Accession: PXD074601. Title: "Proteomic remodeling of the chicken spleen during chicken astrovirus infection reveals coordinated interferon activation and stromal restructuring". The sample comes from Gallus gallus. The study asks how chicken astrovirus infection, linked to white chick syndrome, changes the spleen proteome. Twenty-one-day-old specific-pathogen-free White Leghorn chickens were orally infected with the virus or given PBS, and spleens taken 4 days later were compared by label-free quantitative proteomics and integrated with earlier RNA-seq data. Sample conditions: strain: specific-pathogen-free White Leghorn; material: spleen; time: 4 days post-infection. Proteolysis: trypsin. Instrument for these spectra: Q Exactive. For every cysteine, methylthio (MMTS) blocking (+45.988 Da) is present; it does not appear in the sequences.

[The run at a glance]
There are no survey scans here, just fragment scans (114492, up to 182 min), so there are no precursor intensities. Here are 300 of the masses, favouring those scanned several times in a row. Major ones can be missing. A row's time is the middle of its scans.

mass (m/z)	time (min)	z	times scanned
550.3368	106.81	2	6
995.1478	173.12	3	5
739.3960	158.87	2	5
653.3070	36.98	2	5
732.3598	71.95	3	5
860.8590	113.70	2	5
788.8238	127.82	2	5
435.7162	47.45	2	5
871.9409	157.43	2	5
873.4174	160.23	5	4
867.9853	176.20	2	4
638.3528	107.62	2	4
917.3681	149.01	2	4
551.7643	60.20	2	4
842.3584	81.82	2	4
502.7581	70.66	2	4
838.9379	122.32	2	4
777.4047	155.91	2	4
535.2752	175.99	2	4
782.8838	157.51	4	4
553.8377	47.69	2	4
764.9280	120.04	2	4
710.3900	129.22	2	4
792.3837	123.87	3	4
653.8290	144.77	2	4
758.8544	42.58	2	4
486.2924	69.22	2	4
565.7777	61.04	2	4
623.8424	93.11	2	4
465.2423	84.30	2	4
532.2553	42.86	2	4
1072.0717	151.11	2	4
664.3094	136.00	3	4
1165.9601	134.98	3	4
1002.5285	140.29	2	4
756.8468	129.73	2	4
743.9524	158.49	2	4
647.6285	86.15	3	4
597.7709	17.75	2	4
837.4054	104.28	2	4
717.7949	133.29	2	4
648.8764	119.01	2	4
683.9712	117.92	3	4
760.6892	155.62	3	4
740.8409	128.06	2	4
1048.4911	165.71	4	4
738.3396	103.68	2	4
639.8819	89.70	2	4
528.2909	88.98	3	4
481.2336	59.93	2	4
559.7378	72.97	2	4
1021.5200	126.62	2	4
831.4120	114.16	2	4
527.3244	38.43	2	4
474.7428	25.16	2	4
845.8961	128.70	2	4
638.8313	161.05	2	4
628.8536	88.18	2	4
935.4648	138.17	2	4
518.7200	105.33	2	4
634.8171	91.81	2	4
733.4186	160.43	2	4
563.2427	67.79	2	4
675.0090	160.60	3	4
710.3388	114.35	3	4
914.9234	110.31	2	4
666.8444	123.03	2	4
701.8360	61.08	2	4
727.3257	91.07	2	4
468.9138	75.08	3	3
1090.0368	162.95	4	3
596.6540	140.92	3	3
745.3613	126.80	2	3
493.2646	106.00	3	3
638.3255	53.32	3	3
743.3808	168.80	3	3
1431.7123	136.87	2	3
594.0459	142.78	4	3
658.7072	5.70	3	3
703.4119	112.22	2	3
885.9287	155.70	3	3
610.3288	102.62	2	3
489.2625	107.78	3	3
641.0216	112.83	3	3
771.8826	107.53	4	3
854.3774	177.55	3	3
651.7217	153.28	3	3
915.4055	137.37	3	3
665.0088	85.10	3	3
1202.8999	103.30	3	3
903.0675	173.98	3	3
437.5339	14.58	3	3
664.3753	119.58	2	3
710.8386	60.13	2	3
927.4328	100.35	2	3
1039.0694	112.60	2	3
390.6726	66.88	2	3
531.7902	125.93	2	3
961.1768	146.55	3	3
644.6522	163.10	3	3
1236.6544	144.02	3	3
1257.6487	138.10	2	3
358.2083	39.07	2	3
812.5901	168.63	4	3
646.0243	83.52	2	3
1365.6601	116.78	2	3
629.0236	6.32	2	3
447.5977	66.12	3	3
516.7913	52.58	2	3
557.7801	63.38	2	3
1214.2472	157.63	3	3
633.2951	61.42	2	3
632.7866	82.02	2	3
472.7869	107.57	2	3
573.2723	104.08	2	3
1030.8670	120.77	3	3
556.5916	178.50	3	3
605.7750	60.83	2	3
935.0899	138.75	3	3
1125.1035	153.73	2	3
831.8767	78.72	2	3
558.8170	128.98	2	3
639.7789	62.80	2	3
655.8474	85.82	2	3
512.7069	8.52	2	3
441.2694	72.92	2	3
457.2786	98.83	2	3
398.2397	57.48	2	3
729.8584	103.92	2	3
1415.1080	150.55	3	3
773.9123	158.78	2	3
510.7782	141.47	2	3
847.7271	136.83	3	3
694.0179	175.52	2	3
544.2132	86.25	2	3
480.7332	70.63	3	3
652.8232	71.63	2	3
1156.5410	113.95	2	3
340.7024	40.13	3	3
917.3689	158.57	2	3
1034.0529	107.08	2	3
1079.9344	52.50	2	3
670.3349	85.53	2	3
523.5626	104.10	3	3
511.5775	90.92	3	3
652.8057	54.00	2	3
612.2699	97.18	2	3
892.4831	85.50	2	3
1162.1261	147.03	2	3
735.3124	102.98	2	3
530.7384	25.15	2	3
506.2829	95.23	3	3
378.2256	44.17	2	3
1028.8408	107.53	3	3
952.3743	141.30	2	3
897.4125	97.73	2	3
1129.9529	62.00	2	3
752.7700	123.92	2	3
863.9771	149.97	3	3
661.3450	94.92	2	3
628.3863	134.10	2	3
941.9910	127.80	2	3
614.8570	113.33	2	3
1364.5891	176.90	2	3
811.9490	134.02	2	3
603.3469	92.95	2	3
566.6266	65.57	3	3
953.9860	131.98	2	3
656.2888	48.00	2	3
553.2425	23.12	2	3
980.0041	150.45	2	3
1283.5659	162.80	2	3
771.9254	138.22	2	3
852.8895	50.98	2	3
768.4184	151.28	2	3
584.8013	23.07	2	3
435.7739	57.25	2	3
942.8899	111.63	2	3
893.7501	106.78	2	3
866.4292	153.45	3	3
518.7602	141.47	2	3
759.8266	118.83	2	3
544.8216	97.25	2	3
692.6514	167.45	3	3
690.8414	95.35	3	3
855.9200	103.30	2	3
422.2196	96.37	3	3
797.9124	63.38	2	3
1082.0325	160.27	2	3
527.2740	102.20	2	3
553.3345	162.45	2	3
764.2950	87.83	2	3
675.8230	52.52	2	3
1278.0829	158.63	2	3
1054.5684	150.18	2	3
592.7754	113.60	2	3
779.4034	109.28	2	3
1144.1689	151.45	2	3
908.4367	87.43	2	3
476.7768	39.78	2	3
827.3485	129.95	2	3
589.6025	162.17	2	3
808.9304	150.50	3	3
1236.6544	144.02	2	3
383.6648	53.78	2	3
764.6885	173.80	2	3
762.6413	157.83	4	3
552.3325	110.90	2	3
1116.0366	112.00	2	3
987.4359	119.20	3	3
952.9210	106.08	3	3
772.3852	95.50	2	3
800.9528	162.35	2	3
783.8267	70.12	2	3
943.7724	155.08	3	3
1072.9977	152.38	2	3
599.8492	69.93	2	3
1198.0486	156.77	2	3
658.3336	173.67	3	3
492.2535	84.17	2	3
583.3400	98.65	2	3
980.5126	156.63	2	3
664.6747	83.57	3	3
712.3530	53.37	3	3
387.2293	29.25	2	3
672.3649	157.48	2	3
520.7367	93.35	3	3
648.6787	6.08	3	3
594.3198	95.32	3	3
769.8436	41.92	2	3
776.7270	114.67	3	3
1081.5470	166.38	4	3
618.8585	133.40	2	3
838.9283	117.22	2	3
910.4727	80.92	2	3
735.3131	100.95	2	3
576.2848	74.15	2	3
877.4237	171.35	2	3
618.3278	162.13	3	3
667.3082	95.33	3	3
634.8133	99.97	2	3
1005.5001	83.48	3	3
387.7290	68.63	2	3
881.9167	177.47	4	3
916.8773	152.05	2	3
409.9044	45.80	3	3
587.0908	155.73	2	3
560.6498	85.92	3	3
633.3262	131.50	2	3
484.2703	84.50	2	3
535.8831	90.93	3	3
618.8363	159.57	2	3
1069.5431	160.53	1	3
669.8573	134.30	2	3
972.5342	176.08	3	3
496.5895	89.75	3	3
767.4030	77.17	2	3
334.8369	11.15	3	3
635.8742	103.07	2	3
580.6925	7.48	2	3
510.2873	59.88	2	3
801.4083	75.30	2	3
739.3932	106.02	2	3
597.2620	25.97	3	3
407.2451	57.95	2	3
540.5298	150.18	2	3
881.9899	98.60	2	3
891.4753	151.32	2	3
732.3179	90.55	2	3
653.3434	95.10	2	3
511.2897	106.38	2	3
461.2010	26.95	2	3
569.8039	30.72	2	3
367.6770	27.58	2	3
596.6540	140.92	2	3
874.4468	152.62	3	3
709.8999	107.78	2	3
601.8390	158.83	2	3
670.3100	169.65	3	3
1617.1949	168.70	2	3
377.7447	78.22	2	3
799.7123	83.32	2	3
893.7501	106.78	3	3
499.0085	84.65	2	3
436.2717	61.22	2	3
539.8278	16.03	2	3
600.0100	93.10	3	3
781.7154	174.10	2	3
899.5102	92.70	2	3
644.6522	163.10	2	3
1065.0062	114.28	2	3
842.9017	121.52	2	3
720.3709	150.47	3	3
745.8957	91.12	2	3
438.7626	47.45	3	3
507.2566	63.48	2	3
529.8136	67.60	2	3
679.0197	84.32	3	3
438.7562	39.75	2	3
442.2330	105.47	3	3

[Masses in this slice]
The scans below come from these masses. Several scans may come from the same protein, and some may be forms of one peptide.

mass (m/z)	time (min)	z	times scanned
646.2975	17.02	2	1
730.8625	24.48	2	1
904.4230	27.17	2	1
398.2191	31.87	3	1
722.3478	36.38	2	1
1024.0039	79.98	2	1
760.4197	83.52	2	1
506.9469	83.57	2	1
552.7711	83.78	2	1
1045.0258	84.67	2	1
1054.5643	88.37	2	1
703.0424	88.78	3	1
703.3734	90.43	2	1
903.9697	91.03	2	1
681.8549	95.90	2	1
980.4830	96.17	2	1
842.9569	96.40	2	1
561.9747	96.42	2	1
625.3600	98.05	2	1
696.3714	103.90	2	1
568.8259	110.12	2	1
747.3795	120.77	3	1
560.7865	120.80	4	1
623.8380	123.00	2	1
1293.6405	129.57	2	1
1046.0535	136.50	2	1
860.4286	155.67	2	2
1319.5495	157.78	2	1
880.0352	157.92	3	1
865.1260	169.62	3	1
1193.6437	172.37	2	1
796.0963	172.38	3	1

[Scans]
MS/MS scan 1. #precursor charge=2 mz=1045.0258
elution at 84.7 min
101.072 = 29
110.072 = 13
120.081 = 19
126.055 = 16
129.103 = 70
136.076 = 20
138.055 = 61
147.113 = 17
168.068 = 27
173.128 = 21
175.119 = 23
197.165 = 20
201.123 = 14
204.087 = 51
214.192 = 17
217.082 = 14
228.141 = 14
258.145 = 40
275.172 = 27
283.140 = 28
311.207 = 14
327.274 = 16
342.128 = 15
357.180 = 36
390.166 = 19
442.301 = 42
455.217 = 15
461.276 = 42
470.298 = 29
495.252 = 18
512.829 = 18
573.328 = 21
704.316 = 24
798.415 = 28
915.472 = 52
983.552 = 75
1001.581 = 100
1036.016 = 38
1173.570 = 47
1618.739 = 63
Explained peaks:
129.103 → y1-H2O
1618.739 → y14
915.472 → y8
1173.570 → b10
461.276 → y4
442.301 → a4
258.145 → y2-NH3
1036.016 → precursor-NH3++
470.298 → b4
101.072 → imm(Q)
275.172 → y2
136.076 → imm(Y)
390.166 → int(PEY)
147.113 → y1
214.192 → a2
342.128 → int(EPD)
Peptide candidates:
1. KIDLPEYQGEPDEISVQK isolated at M+1 (confidence 0.85)
2. anything else (confidence 0.15)

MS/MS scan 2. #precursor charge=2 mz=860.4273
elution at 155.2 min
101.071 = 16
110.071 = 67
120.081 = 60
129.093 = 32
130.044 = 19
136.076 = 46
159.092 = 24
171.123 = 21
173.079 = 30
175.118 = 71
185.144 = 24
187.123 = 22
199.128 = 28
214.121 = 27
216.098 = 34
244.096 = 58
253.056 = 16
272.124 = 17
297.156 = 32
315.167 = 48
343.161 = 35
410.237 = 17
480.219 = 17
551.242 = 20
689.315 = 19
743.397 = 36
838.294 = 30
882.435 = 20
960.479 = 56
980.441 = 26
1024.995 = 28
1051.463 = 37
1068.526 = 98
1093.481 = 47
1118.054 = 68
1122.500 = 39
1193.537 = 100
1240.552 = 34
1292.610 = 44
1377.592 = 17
Explained peaks:
1193.537 → y11
175.118 → y1
315.167 → b3
1292.610 → y12
1122.500 → y10
1051.463 → y9
343.161 → int(LDN)
297.156 → b3-H2O
214.121 → b2
980.441 → y8
551.242 → y4
410.237 → b4-H2O
Peptide candidates:
1. VNTLVAAANSLDNLCR (confidence 0.99)

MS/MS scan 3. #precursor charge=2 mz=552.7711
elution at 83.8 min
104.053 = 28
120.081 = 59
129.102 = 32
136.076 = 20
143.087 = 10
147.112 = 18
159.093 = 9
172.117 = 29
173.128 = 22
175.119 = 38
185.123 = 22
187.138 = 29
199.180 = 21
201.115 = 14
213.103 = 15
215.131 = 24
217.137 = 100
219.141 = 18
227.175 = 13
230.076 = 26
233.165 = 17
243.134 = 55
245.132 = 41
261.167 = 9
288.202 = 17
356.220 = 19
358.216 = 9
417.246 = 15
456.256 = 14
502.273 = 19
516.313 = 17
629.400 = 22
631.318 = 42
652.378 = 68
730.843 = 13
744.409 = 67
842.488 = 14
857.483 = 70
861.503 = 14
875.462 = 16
Explained peaks:
175.119 → y1
104.053 → imm(M)
230.076 → b2
629.400 → y5
288.202 → y2
516.313 → y4
875.462 → y7
417.246 → y3
Peptide candidates:
1. DNMDLVEIR (confidence 0.99)
Apparently also in the isolation window: MILLEVNNR/2 at m/z 551.31, with b2 245.132, b3 358.216, y4 502.273, y5 631.318, y7 857.483

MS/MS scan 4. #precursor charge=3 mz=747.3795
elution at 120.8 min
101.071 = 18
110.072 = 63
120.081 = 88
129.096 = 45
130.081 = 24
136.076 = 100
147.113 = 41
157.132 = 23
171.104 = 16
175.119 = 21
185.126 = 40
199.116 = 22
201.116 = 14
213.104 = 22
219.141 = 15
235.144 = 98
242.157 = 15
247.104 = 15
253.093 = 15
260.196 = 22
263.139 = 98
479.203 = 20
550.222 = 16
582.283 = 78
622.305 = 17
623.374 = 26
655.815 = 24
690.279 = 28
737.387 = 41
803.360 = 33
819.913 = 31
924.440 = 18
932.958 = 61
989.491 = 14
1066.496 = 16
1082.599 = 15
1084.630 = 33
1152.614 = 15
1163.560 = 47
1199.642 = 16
Explained peaks:
136.076 → imm(Y)
263.139 → b2
235.144 → a2
110.072 → imm(H)
932.958 → y16++
147.113 → y1
819.913 → y14++
260.196 → y2
924.440 → y16-NH3++
622.305 → y16+++
550.222 → int(PEHDA)
1152.614 → y10
253.093 → int(HD)
989.491 → y17++
Peptide candidates:
1. VYIPEHDAYADDIDHLLLK (confidence 0.90)

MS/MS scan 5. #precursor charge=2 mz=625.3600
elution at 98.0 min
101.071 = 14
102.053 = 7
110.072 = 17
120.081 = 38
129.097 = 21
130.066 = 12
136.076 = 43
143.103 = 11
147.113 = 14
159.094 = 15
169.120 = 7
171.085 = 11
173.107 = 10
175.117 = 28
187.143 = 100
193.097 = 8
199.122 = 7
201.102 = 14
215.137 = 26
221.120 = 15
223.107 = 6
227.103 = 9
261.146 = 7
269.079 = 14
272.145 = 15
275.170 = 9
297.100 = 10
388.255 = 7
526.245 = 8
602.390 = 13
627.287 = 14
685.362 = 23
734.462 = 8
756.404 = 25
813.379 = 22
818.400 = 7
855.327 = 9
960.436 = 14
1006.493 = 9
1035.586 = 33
Explained peaks:
187.143 → a2
136.076 → imm(Y)
1035.586 → y10
215.137 → b2
147.113 → y1
602.390 → y6
275.170 → y3
388.255 → y4
Peptide candidates:
1. TLGYNVTLLGAK (confidence 0.90)

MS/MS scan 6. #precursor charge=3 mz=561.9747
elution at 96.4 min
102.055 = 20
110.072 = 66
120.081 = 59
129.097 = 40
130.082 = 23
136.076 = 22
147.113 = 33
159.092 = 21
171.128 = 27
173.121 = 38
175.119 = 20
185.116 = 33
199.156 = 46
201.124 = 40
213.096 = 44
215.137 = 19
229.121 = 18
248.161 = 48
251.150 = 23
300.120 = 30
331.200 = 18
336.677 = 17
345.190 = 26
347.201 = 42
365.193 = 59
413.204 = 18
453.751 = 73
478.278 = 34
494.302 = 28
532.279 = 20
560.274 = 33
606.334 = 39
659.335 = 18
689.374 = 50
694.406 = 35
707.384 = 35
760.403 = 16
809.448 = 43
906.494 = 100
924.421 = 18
Explained peaks:
906.494 → y8
453.751 → y8++
110.072 → imm(H)
365.193 → b3
120.081 → imm(F)
689.374 → b6-H2O
248.161 → y2
809.448 → y7
201.124 → int(SL)
606.334 → b5
707.384 → b6
478.278 → b4
560.274 → int(PDSLF)
147.113 → y1
300.120 → int(PDS)
494.302 → y4
345.190 → b6-H2O++
251.150 → int(LH)
413.204 → int(PDSL)
Peptide candidates:
1. NLHLQTAPDSLFVTK (confidence 0.99)

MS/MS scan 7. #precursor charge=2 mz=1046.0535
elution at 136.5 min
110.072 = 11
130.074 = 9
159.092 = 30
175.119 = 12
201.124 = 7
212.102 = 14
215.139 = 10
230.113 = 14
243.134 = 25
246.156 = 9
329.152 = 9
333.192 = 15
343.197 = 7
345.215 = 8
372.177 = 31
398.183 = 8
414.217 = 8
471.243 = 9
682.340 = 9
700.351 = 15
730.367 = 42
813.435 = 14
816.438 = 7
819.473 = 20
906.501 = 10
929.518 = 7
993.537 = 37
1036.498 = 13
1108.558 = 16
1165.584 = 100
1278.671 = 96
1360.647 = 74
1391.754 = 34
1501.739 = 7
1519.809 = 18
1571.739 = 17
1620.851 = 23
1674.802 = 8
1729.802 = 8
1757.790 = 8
Explained peaks:
1165.584 → y11
1278.671 → y12
993.537 → y9
1391.754 → y13
372.177 → b3
243.134 → b2
1620.851 → y15
819.473 → y7
1519.809 → y14
1108.558 → y10
700.351 → b6
813.435 → b7
230.113 → int(TQ)
212.102 → int(TQ-H2O)
175.119 → y1
906.501 → y8
215.139 → a2
471.243 → b4
246.156 → y2
682.340 → b6-H2O
343.197 → int(TQI)
201.124 → int(VT)
Peptide candidates:
1. LEEVTQILGDSSPYTLVAR (confidence 0.99)
Apparently also in the isolation window: RGDFIQVLDNSDPNWWK/2 at m/z 1045.51, with y2 333.192, y5 730.367, b7 816.438, b8 929.518, b12 1360.647, b14 1571.739

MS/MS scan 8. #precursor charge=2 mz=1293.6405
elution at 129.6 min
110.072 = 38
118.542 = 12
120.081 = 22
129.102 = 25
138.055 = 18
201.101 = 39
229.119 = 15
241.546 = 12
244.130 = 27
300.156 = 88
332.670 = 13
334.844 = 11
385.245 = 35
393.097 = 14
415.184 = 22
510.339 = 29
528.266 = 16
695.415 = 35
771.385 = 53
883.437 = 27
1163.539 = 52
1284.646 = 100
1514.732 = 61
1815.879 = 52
Explained peaks:
1284.646 → precursor-H2O++
300.156 → b3
1514.732 → y13
771.385 → b7
1815.879 → y16
110.072 → imm(H)
695.415 → y6
510.339 → y4
244.130 → int(DK)
129.102 → y1-H2O
415.184 → int(ADID)
120.081 → imm(F)
528.266 → b5
229.119 → int(DI)
Peptide candidates:
1. LADIDKDGMLDDEEFALANHLIK (confidence 0.90)

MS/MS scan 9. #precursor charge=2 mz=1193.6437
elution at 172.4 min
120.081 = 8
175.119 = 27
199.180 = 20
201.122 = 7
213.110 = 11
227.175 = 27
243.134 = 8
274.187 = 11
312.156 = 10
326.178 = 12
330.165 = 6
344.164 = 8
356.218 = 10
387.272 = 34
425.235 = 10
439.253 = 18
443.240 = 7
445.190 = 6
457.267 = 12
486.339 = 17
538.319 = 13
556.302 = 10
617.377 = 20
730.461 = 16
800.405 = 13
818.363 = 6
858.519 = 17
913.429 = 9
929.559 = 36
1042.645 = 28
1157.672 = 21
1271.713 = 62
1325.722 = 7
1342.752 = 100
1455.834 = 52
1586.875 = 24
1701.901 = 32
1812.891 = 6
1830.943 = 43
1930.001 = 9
Explained peaks:
1342.752 → y12
1271.713 → y11
1455.834 → y13
1830.943 → y16
929.559 → y8
387.272 → y3
1701.901 → y15
1042.645 → y9
175.119 → y1
227.175 → b2
1586.875 → y14
1157.672 → y10
199.180 → a2
617.377 → y5
439.253 → b4-H2O
858.519 → y7
486.339 → y4
730.461 → y6
538.319 → b5-H2O
800.405 → b7
457.267 → b4
274.187 → y2
356.218 → b3
312.156 → int(ETV-H2O)
1930.001 → y17
913.429 → b8-H2O
243.134 → int(LE)
1325.722 → y12-NH3
201.122 → int(TV)
445.190 → int(TVED)
330.165 → int(ETV)
Peptide candidates:
1. LLETVEDMLANDIAQLMVLVR (confidence 0.99)

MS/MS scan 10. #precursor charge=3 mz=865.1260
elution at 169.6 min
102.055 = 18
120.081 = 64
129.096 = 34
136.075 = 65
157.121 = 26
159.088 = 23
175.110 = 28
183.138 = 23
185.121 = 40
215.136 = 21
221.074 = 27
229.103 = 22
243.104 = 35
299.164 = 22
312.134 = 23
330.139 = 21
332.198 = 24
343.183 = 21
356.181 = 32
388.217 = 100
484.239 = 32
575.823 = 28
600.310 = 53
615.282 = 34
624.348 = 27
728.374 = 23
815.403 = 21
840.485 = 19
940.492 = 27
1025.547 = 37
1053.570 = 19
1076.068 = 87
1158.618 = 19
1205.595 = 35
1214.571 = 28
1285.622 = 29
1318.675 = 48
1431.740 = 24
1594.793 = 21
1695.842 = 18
Explained peaks:
1076.068 → y20++
136.075 → imm(Y)
120.081 → imm(F)
600.310 → y6
1318.675 → y12
1025.547 → y19++
1205.595 → y11
940.492 → y17++
1431.740 → y13
312.134 → b4-H2O
1594.793 → y14
330.139 → b4
215.136 → int(TL)
102.055 → imm(E)
1695.842 → y15
Peptide candidates:
1. GGNTLTGLALTYILENSFKPEAGAR (confidence 0.90)

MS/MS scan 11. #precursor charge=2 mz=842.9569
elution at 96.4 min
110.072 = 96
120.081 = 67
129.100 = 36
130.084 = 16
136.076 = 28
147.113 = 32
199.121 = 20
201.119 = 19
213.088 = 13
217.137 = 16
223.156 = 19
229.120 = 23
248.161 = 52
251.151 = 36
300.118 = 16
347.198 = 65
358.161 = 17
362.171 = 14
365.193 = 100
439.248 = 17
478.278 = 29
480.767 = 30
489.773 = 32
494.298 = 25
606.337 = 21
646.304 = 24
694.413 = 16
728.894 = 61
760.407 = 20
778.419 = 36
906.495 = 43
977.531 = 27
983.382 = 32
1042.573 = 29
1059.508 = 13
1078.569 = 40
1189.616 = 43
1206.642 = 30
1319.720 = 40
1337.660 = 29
Explained peaks:
365.193 → b3
110.072 → imm(H)
120.081 → imm(F)
728.894 → y13++
248.161 → y2
906.495 → y8
1189.616 → y11-NH3
1319.720 → y12
1078.569 → y10
251.151 → int(LH)
778.419 → b7
147.113 → y1
1206.642 → y11
478.278 → b4
977.531 → y9
494.298 → y4
606.337 → b5
760.407 → b7-H2O
223.156 → int(LH-CO)
300.118 → int(PDS)
694.413 → y6
213.088 → int(PD)
Peptide candidates:
1. NLHLQTAPDSLFVTK isolated at M+1 (confidence 0.99)

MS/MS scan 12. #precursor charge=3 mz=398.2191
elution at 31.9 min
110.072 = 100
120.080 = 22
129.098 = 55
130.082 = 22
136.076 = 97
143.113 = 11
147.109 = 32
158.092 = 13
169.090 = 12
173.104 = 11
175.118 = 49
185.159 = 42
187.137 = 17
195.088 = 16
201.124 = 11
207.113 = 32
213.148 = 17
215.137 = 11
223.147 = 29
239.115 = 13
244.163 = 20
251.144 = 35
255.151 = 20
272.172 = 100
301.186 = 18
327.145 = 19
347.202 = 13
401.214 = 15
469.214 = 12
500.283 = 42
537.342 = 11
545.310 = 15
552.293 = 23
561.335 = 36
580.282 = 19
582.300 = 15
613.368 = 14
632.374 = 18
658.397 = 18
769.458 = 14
Explained peaks:
272.172 → y2
110.072 → imm(H)
175.118 → y1
500.283 → y4
580.282 → b6
401.214 → y3
613.368 → y5
769.458 → y7
158.092 → a2
Peptide candidates:
1. GQTHGVIVEPR (confidence 0.99)

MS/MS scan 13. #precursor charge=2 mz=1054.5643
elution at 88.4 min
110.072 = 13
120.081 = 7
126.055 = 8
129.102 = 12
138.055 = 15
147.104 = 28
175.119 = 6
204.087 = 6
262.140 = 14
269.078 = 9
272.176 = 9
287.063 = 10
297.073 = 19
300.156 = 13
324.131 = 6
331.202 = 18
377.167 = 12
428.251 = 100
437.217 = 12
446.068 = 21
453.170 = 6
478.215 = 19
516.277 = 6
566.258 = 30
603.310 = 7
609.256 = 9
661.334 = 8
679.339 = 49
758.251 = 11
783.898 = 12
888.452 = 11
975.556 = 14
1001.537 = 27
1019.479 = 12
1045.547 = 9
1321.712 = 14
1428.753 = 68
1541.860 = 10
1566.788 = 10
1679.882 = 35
Explained peaks:
428.251 → y4
679.339 → b6
1679.882 → b15
566.258 → b5
331.202 → y3
975.556 → y9
300.156 → b3
110.072 → imm(H)
1019.479 → b9
783.898 → b14++
129.102 → y1-H2O
437.217 → b4
1566.788 → b14
1541.860 → y14
1045.547 → precursor-NH3++
661.334 → b6-H2O
324.131 → int(EGH)
453.170 → int(EGHE)
Peptide candidates:
1. LEGHELPNELPSHLLPPSK isolated at M+1 (confidence 0.99)

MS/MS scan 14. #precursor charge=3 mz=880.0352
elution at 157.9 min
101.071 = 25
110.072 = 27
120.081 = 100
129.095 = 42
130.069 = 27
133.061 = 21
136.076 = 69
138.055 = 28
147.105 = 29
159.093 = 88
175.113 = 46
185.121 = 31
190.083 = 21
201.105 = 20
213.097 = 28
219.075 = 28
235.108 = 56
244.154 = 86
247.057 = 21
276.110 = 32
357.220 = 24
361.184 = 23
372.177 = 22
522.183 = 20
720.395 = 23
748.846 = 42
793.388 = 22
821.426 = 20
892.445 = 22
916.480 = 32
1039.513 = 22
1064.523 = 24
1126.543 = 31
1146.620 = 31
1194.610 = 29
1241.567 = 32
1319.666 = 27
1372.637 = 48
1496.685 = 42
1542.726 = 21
Explained peaks:
120.081 → imm(F)
159.093 → imm(W)
136.076 → imm(Y)
235.108 → a2
748.846 → y13++
1496.685 → y13
101.071 → imm(Q)
1064.523 → y9
720.395 → y6
522.183 → int(PCFQ)
Peptide candidates:
1. DFGWDPCFQPDGYDQTYAELPK (confidence 0.60)
2. anything else (confidence 0.40)

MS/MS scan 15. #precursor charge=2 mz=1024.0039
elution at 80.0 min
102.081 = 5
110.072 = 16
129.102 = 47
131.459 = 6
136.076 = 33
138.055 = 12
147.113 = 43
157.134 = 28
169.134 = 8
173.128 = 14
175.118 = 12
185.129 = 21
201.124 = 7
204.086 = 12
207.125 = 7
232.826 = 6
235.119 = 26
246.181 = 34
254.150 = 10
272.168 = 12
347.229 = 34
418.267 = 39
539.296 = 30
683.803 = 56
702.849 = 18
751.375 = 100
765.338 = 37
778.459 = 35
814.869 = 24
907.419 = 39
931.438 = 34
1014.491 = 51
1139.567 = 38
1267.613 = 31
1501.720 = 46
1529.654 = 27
Explained peaks:
751.375 → y13++
683.803 → b13++
1014.491 → precursor-H2O++
129.102 → y1-H2O
1501.720 → y13
147.113 → y1
418.267 → y4
907.419 → b9
1139.567 → y10
765.338 → b14++
246.181 → y2
931.438 → y17++
347.229 → y3
136.076 → imm(Y)
1267.613 → y11
157.134 → a2
1529.654 → b14
235.119 → int(PH)
814.869 → b15++
185.129 → b2
702.849 → y12++
110.072 → imm(H)
173.128 → int(TV-CO)
207.125 → int(PH-CO)
201.124 → int(TV)
Peptide candidates:
1. ALGDTSPHQAMQEYVATVK isolated at M+1 (confidence 0.99)

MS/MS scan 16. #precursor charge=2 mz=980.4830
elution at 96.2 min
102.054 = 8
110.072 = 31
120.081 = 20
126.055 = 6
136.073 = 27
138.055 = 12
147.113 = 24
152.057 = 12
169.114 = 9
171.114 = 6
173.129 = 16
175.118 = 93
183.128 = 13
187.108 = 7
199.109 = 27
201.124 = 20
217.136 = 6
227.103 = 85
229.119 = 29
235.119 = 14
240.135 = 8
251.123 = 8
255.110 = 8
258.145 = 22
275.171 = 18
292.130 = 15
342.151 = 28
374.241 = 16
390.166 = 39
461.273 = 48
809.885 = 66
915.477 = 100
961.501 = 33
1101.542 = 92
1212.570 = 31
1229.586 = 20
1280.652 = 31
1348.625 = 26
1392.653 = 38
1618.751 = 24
Explained peaks:
915.477 → y8
1101.542 → y10
227.103 → int(PE)
809.885 → y14++
461.273 → y4
390.166 → int(PEY)
1392.653 → y12
1212.570 → y11-NH3
229.119 → b2
199.109 → int(PE-CO)
1618.751 → y14
147.113 → y1
258.145 → y2-NH3
1229.586 → y11
201.124 → a2
275.171 → y2
374.241 → y3
292.130 → int(YQ)
102.054 → imm(E)
187.108 → int(SV)
Peptide candidates:
1. IDLPEYQGEPDEISVQK (confidence 0.99)

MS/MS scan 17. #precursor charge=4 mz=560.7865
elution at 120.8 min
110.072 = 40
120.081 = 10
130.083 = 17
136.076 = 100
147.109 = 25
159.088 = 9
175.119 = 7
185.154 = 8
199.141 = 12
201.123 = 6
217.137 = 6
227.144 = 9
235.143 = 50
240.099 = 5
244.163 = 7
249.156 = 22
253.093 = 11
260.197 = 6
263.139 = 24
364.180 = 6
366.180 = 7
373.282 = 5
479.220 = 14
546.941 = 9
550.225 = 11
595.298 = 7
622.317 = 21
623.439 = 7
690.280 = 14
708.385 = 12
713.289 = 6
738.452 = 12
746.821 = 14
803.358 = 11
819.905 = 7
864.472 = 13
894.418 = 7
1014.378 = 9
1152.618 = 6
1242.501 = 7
Same neutral mass as scan 4, at another charge and at about the same time. The peaks in common include scan 4's b2, y2, y10, y14++ and y16+++.
Explained peaks:
136.076 → imm(Y)
235.143 → a2
110.072 → imm(H)
263.139 → b2
622.317 → y16+++
738.452 → y6
253.093 → int(HD)
550.225 → int(PEHDA)
546.941 → y14+++
819.905 → y14++
366.180 → int(IDH)
713.289 → int(PEHDAY)
260.197 → y2
1152.618 → y10
373.282 → y3
Peptide candidates:
1. VYIPEHDAYADDIDHLLLK (confidence 0.90)

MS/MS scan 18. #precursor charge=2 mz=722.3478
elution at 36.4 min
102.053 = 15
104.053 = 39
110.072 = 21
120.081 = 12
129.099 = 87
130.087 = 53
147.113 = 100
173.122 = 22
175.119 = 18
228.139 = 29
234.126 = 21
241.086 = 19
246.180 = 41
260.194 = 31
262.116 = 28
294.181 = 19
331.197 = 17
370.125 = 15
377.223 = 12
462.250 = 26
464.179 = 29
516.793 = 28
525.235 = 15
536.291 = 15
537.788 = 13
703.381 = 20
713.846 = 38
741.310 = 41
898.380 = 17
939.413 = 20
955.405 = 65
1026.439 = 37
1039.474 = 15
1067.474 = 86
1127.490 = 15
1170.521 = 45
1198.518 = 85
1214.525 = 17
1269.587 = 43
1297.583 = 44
Explained peaks:
147.113 → y1
1067.474 → b9
1198.518 → b10
130.087 → y1-NH3
1170.521 → a10
1297.583 → b11
1269.587 → a11
246.180 → y2
741.310 → b6
104.053 → imm(M)
713.846 → precursor-NH3++
703.381 → y6
939.413 → b8
241.086 → b2
525.235 → b9-H2O++
1039.474 → a9
370.125 → b3
537.788 → y9++
377.223 → y3
Peptide candidates:
1. [Gln->pyro-Glu]-QEESQRPTQMVK (confidence 0.99)

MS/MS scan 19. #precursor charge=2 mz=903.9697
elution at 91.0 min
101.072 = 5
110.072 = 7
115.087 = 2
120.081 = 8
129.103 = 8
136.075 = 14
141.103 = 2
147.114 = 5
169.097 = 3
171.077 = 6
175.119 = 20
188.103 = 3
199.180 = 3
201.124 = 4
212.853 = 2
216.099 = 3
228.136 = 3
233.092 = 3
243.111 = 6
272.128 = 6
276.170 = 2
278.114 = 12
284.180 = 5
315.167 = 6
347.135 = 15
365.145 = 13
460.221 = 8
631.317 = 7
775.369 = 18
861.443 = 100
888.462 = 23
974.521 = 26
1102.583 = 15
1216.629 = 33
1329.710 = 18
Explained peaks:
861.443 → y8
1216.629 → y11
974.521 → y9
175.119 → y1
1329.710 → y12
1102.583 → y10
347.135 → b3-H2O
136.075 → imm(Y)
365.145 → b3
278.114 → b2
460.221 → b4-H2O
243.111 → int(NQ)
315.167 → int(NSI)
101.072 → imm(Q)
201.124 → int(SI)
216.099 → int(SQ)
228.136 → int(LN)
188.103 → int(SQ-CO)
276.170 → y2
Peptide candidates:
1. YNSILNQIPSQSVSTR (confidence 0.99)

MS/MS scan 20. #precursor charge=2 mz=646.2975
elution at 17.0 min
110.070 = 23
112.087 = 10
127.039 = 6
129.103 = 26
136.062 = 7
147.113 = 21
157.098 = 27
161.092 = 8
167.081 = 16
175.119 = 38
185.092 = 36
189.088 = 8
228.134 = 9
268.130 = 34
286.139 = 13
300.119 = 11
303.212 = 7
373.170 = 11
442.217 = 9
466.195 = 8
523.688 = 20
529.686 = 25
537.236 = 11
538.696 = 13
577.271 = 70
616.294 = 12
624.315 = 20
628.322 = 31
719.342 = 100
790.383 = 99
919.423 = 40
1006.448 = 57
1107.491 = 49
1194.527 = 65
Explained peaks:
719.342 → y9
790.383 → y10
577.271 → y7
1194.527 → y14
1006.448 → y12
1107.491 → y13
919.423 → y11
175.119 → y1
185.092 → b2
268.130 → b3-H2O
157.098 → a2
167.081 → b2-H2O
286.139 → b3
373.170 → b4
112.087 → imm(R-NH3)
189.088 → int(ST)
161.092 → int(ST-CO)
Peptide candidates:
1. PSTSEAAAGGSGGSR (confidence 0.99)

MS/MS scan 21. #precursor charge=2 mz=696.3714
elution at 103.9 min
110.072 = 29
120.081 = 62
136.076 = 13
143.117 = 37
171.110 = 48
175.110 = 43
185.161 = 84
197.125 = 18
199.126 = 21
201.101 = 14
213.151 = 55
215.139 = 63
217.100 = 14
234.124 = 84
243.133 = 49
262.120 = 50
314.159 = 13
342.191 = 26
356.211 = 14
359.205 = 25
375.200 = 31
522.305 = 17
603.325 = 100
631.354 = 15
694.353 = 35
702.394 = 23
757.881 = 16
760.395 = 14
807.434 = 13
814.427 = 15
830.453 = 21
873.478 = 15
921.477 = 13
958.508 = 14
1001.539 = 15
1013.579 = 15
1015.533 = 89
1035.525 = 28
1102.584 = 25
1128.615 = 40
Explained peaks:
215.139 → a2
243.133 → b2
694.353 → y6
1035.525 → y9
522.305 → y4
631.354 → y11++
356.211 → b3
807.434 → y7
136.076 → imm(Y)
921.477 → y8
Peptide candidates:
1. ELINNLGDIYAR isolated at M+1 (confidence 0.99)

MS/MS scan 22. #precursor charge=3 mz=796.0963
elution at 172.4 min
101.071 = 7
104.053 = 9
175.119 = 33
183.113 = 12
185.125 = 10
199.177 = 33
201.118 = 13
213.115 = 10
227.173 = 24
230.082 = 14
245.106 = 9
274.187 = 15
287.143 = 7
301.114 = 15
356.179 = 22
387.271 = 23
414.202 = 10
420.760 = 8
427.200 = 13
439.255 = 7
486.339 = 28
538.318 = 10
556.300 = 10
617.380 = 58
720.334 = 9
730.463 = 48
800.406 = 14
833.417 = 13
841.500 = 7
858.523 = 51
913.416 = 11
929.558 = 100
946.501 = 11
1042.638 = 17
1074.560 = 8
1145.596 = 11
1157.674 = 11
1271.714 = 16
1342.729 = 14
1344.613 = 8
Same neutral mass as scan 9, in a different charge state and at about the same time. Recurring here: scan 9's y4, y5, y6, y7, y8, y9, y10 and y11.
Explained peaks:
929.558 → y8
617.380 → y5
858.523 → y7
730.463 → y6
175.119 → y1
199.177 → a2
486.339 → y4
227.173 → b2
387.271 → y3
1042.638 → y9
1271.714 → y11
274.187 → y2
301.114 → int(AND)
800.406 → b7
1157.674 → y10
538.318 → b5-H2O
104.053 → imm(M)
841.500 → y7-NH3
439.255 → b4-H2O
101.071 → imm(Q)
Peptide candidates:
1. LLETVEDMLANDIAQLMVLVR (confidence 0.99)

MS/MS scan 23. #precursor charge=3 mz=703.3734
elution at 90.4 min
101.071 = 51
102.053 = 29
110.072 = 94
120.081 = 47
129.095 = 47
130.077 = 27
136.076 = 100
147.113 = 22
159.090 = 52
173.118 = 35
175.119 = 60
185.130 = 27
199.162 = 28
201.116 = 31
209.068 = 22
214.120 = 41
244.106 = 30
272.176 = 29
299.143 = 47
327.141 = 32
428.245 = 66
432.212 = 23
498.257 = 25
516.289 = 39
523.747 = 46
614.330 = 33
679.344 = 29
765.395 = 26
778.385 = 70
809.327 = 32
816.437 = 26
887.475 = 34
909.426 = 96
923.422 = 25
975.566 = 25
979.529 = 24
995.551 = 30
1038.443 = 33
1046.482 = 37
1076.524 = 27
Explained peaks:
110.072 → imm(H)
428.245 → y4
679.344 → b6
975.566 → y9
147.113 → y1
Peptide candidates:
1. LEGHELPN[Deamidated]ELPSHLLPPSK (confidence 0.40)
2. anything else (confidence 0.60)

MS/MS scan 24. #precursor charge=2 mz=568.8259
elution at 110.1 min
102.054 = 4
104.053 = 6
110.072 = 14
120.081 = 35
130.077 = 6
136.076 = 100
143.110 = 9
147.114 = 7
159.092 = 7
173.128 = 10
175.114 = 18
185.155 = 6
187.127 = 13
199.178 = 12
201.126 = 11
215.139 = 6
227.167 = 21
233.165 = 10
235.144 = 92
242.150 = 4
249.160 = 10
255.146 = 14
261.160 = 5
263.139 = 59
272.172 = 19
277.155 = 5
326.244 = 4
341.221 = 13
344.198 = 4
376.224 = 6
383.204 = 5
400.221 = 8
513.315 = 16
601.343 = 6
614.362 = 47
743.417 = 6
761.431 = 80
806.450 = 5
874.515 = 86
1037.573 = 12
Explained peaks:
136.076 → imm(Y)
235.144 → a2
874.515 → y7
761.431 → y6
263.139 → b2
614.362 → y5
120.081 → imm(F)
272.172 → y2
513.315 → y4
255.146 → y2-NH3
1037.573 → y8
233.165 → int(LF-CO)
249.160 → int(YL-CO)
743.417 → y6-H2O
215.139 → int(TL)
376.224 → b3
261.160 → int(LF)
383.204 → y3-NH3
277.155 → int(YL)
242.150 → int(LQ)
Peptide candidates:
1. VYLFTLQPR (confidence 0.99)

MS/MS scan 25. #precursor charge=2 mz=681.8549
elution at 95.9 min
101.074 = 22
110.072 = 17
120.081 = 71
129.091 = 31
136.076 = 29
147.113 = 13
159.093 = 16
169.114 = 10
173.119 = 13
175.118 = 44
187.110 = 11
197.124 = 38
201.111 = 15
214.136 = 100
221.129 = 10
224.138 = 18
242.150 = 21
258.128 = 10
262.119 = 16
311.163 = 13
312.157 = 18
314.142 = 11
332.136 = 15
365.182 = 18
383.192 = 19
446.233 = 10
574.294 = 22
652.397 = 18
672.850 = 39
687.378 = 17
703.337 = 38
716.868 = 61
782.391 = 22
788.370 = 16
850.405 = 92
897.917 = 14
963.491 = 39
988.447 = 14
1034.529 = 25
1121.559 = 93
Explained peaks:
1121.559 → y10
850.405 → y7
120.081 → imm(F)
175.118 → y1
963.491 → y8
672.850 → precursor-H2O++
703.337 → y6
1034.529 → y9
574.294 → y5
242.150 → b2
383.192 → b4-NH3
312.157 → b3-NH3
224.138 → b2-H2O
446.233 → y4
Peptide candidates:
1. QLSALFEQAAER (confidence 0.99)

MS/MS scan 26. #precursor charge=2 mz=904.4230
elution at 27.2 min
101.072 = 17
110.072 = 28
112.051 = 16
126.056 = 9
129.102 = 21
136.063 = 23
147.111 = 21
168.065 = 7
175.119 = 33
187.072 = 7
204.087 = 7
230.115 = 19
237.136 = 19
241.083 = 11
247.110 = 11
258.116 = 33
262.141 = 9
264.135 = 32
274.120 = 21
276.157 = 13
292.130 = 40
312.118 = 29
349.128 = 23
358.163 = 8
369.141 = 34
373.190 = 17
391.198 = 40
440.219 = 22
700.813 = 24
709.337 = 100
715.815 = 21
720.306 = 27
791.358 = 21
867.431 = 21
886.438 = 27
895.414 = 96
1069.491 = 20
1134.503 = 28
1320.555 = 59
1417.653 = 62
Explained peaks:
709.337 → y13++
895.414 → precursor-H2O++
1417.653 → y13
391.198 → b3
292.130 → b2
264.135 → a2
110.072 → imm(H)
700.813 → y13-NH3++
715.815 → b13-NH3++
129.102 → y1-H2O
867.431 → y8
147.111 → y1
274.120 → b2-H2O
1069.491 → y10
101.072 → a1
373.190 → b3-H2O
262.141 → y2
Peptide candidates:
1. QYVPNHSDSAPHNVDK (confidence 0.90)

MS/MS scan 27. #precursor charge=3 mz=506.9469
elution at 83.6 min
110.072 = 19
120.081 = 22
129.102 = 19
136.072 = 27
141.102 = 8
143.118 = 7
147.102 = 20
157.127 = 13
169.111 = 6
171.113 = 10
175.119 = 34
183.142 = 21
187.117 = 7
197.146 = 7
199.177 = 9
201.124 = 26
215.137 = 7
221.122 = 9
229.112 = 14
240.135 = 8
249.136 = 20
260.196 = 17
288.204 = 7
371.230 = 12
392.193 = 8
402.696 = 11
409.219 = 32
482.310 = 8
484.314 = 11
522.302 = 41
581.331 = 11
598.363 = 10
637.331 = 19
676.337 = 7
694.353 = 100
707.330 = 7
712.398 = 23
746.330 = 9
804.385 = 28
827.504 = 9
Explained peaks:
694.353 → y6
522.302 → y4
175.119 → y1
409.219 → y3
712.398 → b6
637.331 → y5
371.230 → b3
484.314 → b4
581.331 → b5-NH3
171.113 → int(LG)
598.363 → b5
240.135 → b2-H2O
392.193 → y3-NH3
143.118 → int(LG-CO)
676.337 → y6-H2O
Peptide candidates:
1. KELINNLGDIYAR (confidence 0.99)

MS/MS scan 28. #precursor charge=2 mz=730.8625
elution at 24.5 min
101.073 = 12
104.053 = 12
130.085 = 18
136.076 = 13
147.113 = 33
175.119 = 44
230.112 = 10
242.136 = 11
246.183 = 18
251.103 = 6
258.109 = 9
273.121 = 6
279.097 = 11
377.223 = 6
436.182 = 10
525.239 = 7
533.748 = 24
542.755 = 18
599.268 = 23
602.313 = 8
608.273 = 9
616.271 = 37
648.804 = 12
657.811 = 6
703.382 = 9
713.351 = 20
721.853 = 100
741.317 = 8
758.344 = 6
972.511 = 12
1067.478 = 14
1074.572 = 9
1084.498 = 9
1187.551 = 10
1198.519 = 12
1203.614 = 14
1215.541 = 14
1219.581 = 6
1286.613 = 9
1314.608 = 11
Compared with scan 18, the neutral mass is about 17.03 Da heavier. The peaks in common include that scan's y1, y2, y3 and y6. Shifted by that mass: scan 18's b2 to 258.109, b6 to 758.344, b9 to 1084.498, b10 to 1215.541, b11 to 1314.608.
Explained peaks:
721.853 → precursor-H2O++
147.113 → y1
533.748 → b9-H2O++
599.268 → b10-H2O++
246.183 → y2
130.085 → y1-NH3
542.755 → b9++
1067.478 → b9-NH3
1215.541 → b10
1203.614 → y10
1198.519 → b10-NH3
648.804 → b11-H2O++
104.053 → imm(M)
1314.608 → b11
230.112 → a2
1187.551 → a10
258.109 → b2
608.273 → b10++
1084.498 → b9
1286.613 → a11
1074.572 → y9
703.382 → y6
602.313 → y10++
741.317 → b6-NH3
377.223 → y3
758.344 → b6
657.811 → b11++
Peptide candidates:
1. QEESQRPTQMVK (confidence 0.99)

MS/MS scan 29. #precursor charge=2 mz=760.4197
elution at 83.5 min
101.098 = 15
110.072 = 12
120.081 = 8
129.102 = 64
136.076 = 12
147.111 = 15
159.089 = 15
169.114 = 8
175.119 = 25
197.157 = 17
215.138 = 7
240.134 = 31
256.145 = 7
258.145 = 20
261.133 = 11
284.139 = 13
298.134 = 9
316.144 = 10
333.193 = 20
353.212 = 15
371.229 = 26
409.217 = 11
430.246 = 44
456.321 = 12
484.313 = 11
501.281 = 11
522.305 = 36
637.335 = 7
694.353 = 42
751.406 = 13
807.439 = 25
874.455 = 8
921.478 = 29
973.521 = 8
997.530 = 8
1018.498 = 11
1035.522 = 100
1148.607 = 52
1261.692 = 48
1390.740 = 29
Explained peaks:
1035.522 → y9
1148.607 → y10
1261.692 → y11
694.353 → y6
522.305 → y4
240.134 → b2-H2O
1390.740 → y12
921.478 → y8
371.229 → b3
807.439 → y7
175.119 → y1
258.145 → b2
751.406 → precursor-NH3++
136.076 → imm(Y)
456.321 → a4
1018.498 → y9-NH3
409.217 → y3
484.313 → b4
997.530 → b9
637.335 → y5
Peptide candidates:
1. KELINNLGDIYAR isolated at M+1 (confidence 0.99)

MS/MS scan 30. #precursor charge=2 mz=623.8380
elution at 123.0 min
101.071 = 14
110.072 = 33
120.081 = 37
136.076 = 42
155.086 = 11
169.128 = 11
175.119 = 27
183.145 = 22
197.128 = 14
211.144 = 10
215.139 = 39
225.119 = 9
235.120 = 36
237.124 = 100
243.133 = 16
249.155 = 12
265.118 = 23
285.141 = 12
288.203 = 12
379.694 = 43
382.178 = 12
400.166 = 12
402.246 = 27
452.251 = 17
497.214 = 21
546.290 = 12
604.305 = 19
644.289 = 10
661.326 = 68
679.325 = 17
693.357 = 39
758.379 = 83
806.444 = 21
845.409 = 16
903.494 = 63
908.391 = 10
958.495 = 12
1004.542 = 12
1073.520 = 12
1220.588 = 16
Explained peaks:
903.494 → y7
215.139 → a2
693.357 → y5
120.081 → imm(F)
175.119 → y1
806.444 → y6
452.251 → y7++
243.133 → b2
1004.542 → y8
288.203 → y2
546.290 → y4
Peptide candidates:
1. ELTPLFEELR (confidence 0.99)

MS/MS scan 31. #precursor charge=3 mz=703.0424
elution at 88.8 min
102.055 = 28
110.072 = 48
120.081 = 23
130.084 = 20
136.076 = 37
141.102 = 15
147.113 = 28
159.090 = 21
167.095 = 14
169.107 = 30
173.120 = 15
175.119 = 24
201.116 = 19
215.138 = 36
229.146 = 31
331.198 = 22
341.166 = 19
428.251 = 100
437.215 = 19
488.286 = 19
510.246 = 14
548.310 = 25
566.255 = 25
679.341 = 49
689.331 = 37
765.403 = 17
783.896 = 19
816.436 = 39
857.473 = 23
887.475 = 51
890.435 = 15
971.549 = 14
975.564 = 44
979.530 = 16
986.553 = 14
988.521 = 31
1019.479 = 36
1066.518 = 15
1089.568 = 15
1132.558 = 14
Explained peaks:
428.251 → y4
679.341 → b6
110.072 → imm(H)
975.564 → y9
1019.479 → b9
215.138 → a2
988.521 → y18-H2O++
147.113 → y1
102.055 → imm(E)
566.255 → b5
331.198 → y3
130.084 → y1-NH3
488.286 → y9++
437.215 → b4
783.896 → b14++
890.435 → b8
510.246 → b9++
1132.558 → b10
Peptide candidates:
1. LEGHELPNELPSHLLPPSK (confidence 0.99)

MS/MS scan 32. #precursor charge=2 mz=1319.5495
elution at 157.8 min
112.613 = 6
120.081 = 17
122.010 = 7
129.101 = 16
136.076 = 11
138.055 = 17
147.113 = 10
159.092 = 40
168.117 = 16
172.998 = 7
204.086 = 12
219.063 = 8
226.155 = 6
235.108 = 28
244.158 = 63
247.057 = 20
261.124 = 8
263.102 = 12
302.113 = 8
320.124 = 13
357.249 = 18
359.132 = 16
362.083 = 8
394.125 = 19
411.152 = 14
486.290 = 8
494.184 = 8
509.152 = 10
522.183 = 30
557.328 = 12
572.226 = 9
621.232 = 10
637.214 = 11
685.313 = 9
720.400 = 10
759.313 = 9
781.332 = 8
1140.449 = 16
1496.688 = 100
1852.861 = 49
Explained peaks:
1496.688 → y13
159.092 → imm(W)
522.183 → int(PCFQ)
235.108 → a2
247.057 → int(PC)
394.125 → int(PCF)
357.249 → y3
120.081 → imm(F)
129.101 → y1-H2O
359.132 → int(GWD)
320.124 → b3
557.328 → y5
263.102 → b2
136.076 → imm(Y)
621.232 → b5
147.113 → y1
509.152 → int(DPCF)
486.290 → y4
302.113 → b3-H2O
362.083 → int(DPC)
219.063 → int(PC-CO)
226.155 → y2-H2O
Peptide candidates:
1. DFGWDPCFQPDGYDQTYAELPK (confidence 0.90)

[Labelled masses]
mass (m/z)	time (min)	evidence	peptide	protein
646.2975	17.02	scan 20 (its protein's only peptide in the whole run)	PSTSEAAAGGSGGSR	CDK13 (rests on one peptide)
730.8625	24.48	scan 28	QEESQRPTQMVK	EHD3 protein (Q5ZM17)
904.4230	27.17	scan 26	QYVPNHSDSAPHNVDK	Arylamine N-acetyltransferase, pineal gland isozyme NAT-3 (P13914)
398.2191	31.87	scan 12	GQTHGVIVEPR	ITPA
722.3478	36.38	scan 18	[Gln->pyro-Glu]-QEESQRPTQMVK	EHD3 protein (Q5ZM17)
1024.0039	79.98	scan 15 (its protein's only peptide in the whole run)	ALGDTSPHQAMQEYVATVK isolated at M+1	ACBD6 (rests on one peptide)
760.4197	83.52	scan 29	KELINNLGDIYAR isolated at M+1	EHD3 protein (Q5ZM17)
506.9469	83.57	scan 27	KELINNLGDIYAR	EHD3 protein (Q5ZM17)
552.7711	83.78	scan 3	DNMDLVEIR	Arylamine N-acetyltransferase, pineal gland isozyme NAT-3 (P13914)
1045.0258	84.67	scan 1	KIDLPEYQGEPDEISVQK isolated at M+1	ITPA
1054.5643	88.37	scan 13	LEGHELPNELPSHLLPPSK isolated at M+1	EHD3 protein (Q5ZM17)
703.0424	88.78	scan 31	LEGHELPNELPSHLLPPSK	EHD3 protein (Q5ZM17)
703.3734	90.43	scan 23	LEGHELPN[Deamidated]ELPSHLLPPSK (only a guess)	EHD3 protein (Q5ZM17), if the peptide is right
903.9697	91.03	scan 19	YNSILNQIPSQSVSTR	COL14A1
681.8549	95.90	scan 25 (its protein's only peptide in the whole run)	QLSALFEQAAER	ACBD6 (rests on one peptide)
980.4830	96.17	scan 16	IDLPEYQGEPDEISVQK	ITPA
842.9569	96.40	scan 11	NLHLQTAPDSLFVTK isolated at M+1	Arylamine N-acetyltransferase, pineal gland isozyme NAT-3 (P13914)
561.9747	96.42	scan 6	NLHLQTAPDSLFVTK	Arylamine N-acetyltransferase, pineal gland isozyme NAT-3 (P13914)
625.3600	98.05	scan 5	TLGYNVTLLGAK	Arylamine N-acetyltransferase, pineal gland isozyme NAT-3 (P13914)
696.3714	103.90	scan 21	ELINNLGDIYAR isolated at M+1	EHD3 protein (Q5ZM17)
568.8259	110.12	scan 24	VYLFTLQPR	Arylamine N-acetyltransferase, pineal gland isozyme NAT-3 (P13914)
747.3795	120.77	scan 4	VYIPEHDAYADDIDHLLLK	Arylamine N-acetyltransferase, pineal gland isozyme NAT-3 (P13914)
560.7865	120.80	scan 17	VYIPEHDAYADDIDHLLLK	Arylamine N-acetyltransferase, pineal gland isozyme NAT-3 (P13914)
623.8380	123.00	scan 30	ELTPLFEELR	LAMTOR3
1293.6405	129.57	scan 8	LADIDKDGMLDDEEFALANHLIK	EHD3 protein (Q5ZM17)
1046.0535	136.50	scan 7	LEEVTQILGDSSPYTLVAR	ITPA
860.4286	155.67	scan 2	VNTLVAAANSLDNLCR	TRRAP
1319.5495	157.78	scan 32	DFGWDPCFQPDGYDQTYAELPK	ITPA
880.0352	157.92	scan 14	DFGWDPCFQPDGYDQTYAELPK (uncertain)	ITPA, if the peptide is right
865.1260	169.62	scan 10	GGNTLTGLALTYILENSFKPEAGAR	COL14A1
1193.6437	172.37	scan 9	LLETVEDMLANDIAQLMVLVR	EHD3 protein (Q5ZM17)
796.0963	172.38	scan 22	LLETVEDMLANDIAQLMVLVR	EHD3 protein (Q5ZM17)

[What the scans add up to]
- Scans 1, 7, 12, 16 and 32: 5 peptides of Inosine triphosphate pyrophosphatase (ITPA, F1NLH9). These scans cover residues 19-55, 133-143 and 147-168 of its 201 residues. Scan 14 may belong here too.
- Scans 3, 4, 5, 6, 11, 17, 24 and 26: 6 peptides of Arylamine N-acetyltransferase, pineal gland isozyme NAT-3 (P13914). These scans cover residues 81-111, 168-183, 189-197, 206-220 and 248-256 of its 290 residues.
- Scans 8, 9, 13, 18, 21, 22, 27, 28, 29 and 31: 6 peptides of EHD3 protein (RCJMB04_3g13, Q5ZM17). These scans cover residues 329-341, 378-410, 487-509 and 512-530 of its 535 residues. Scan 23 may belong here too.
- Scans 10 and 19: 2 peptides of Collagen alpha-1(XIV) chain (COL14A1, P32018). These scans cover residues 232-256 and 1645-1660 of its 1888 residues.
- Scans 15 and 25: 2 peptides of Acyl-CoA-binding domain-containing protein 6 (ACBD6, E1C483). These scans cover residues 27-38 and 87-105 of its 268 residues.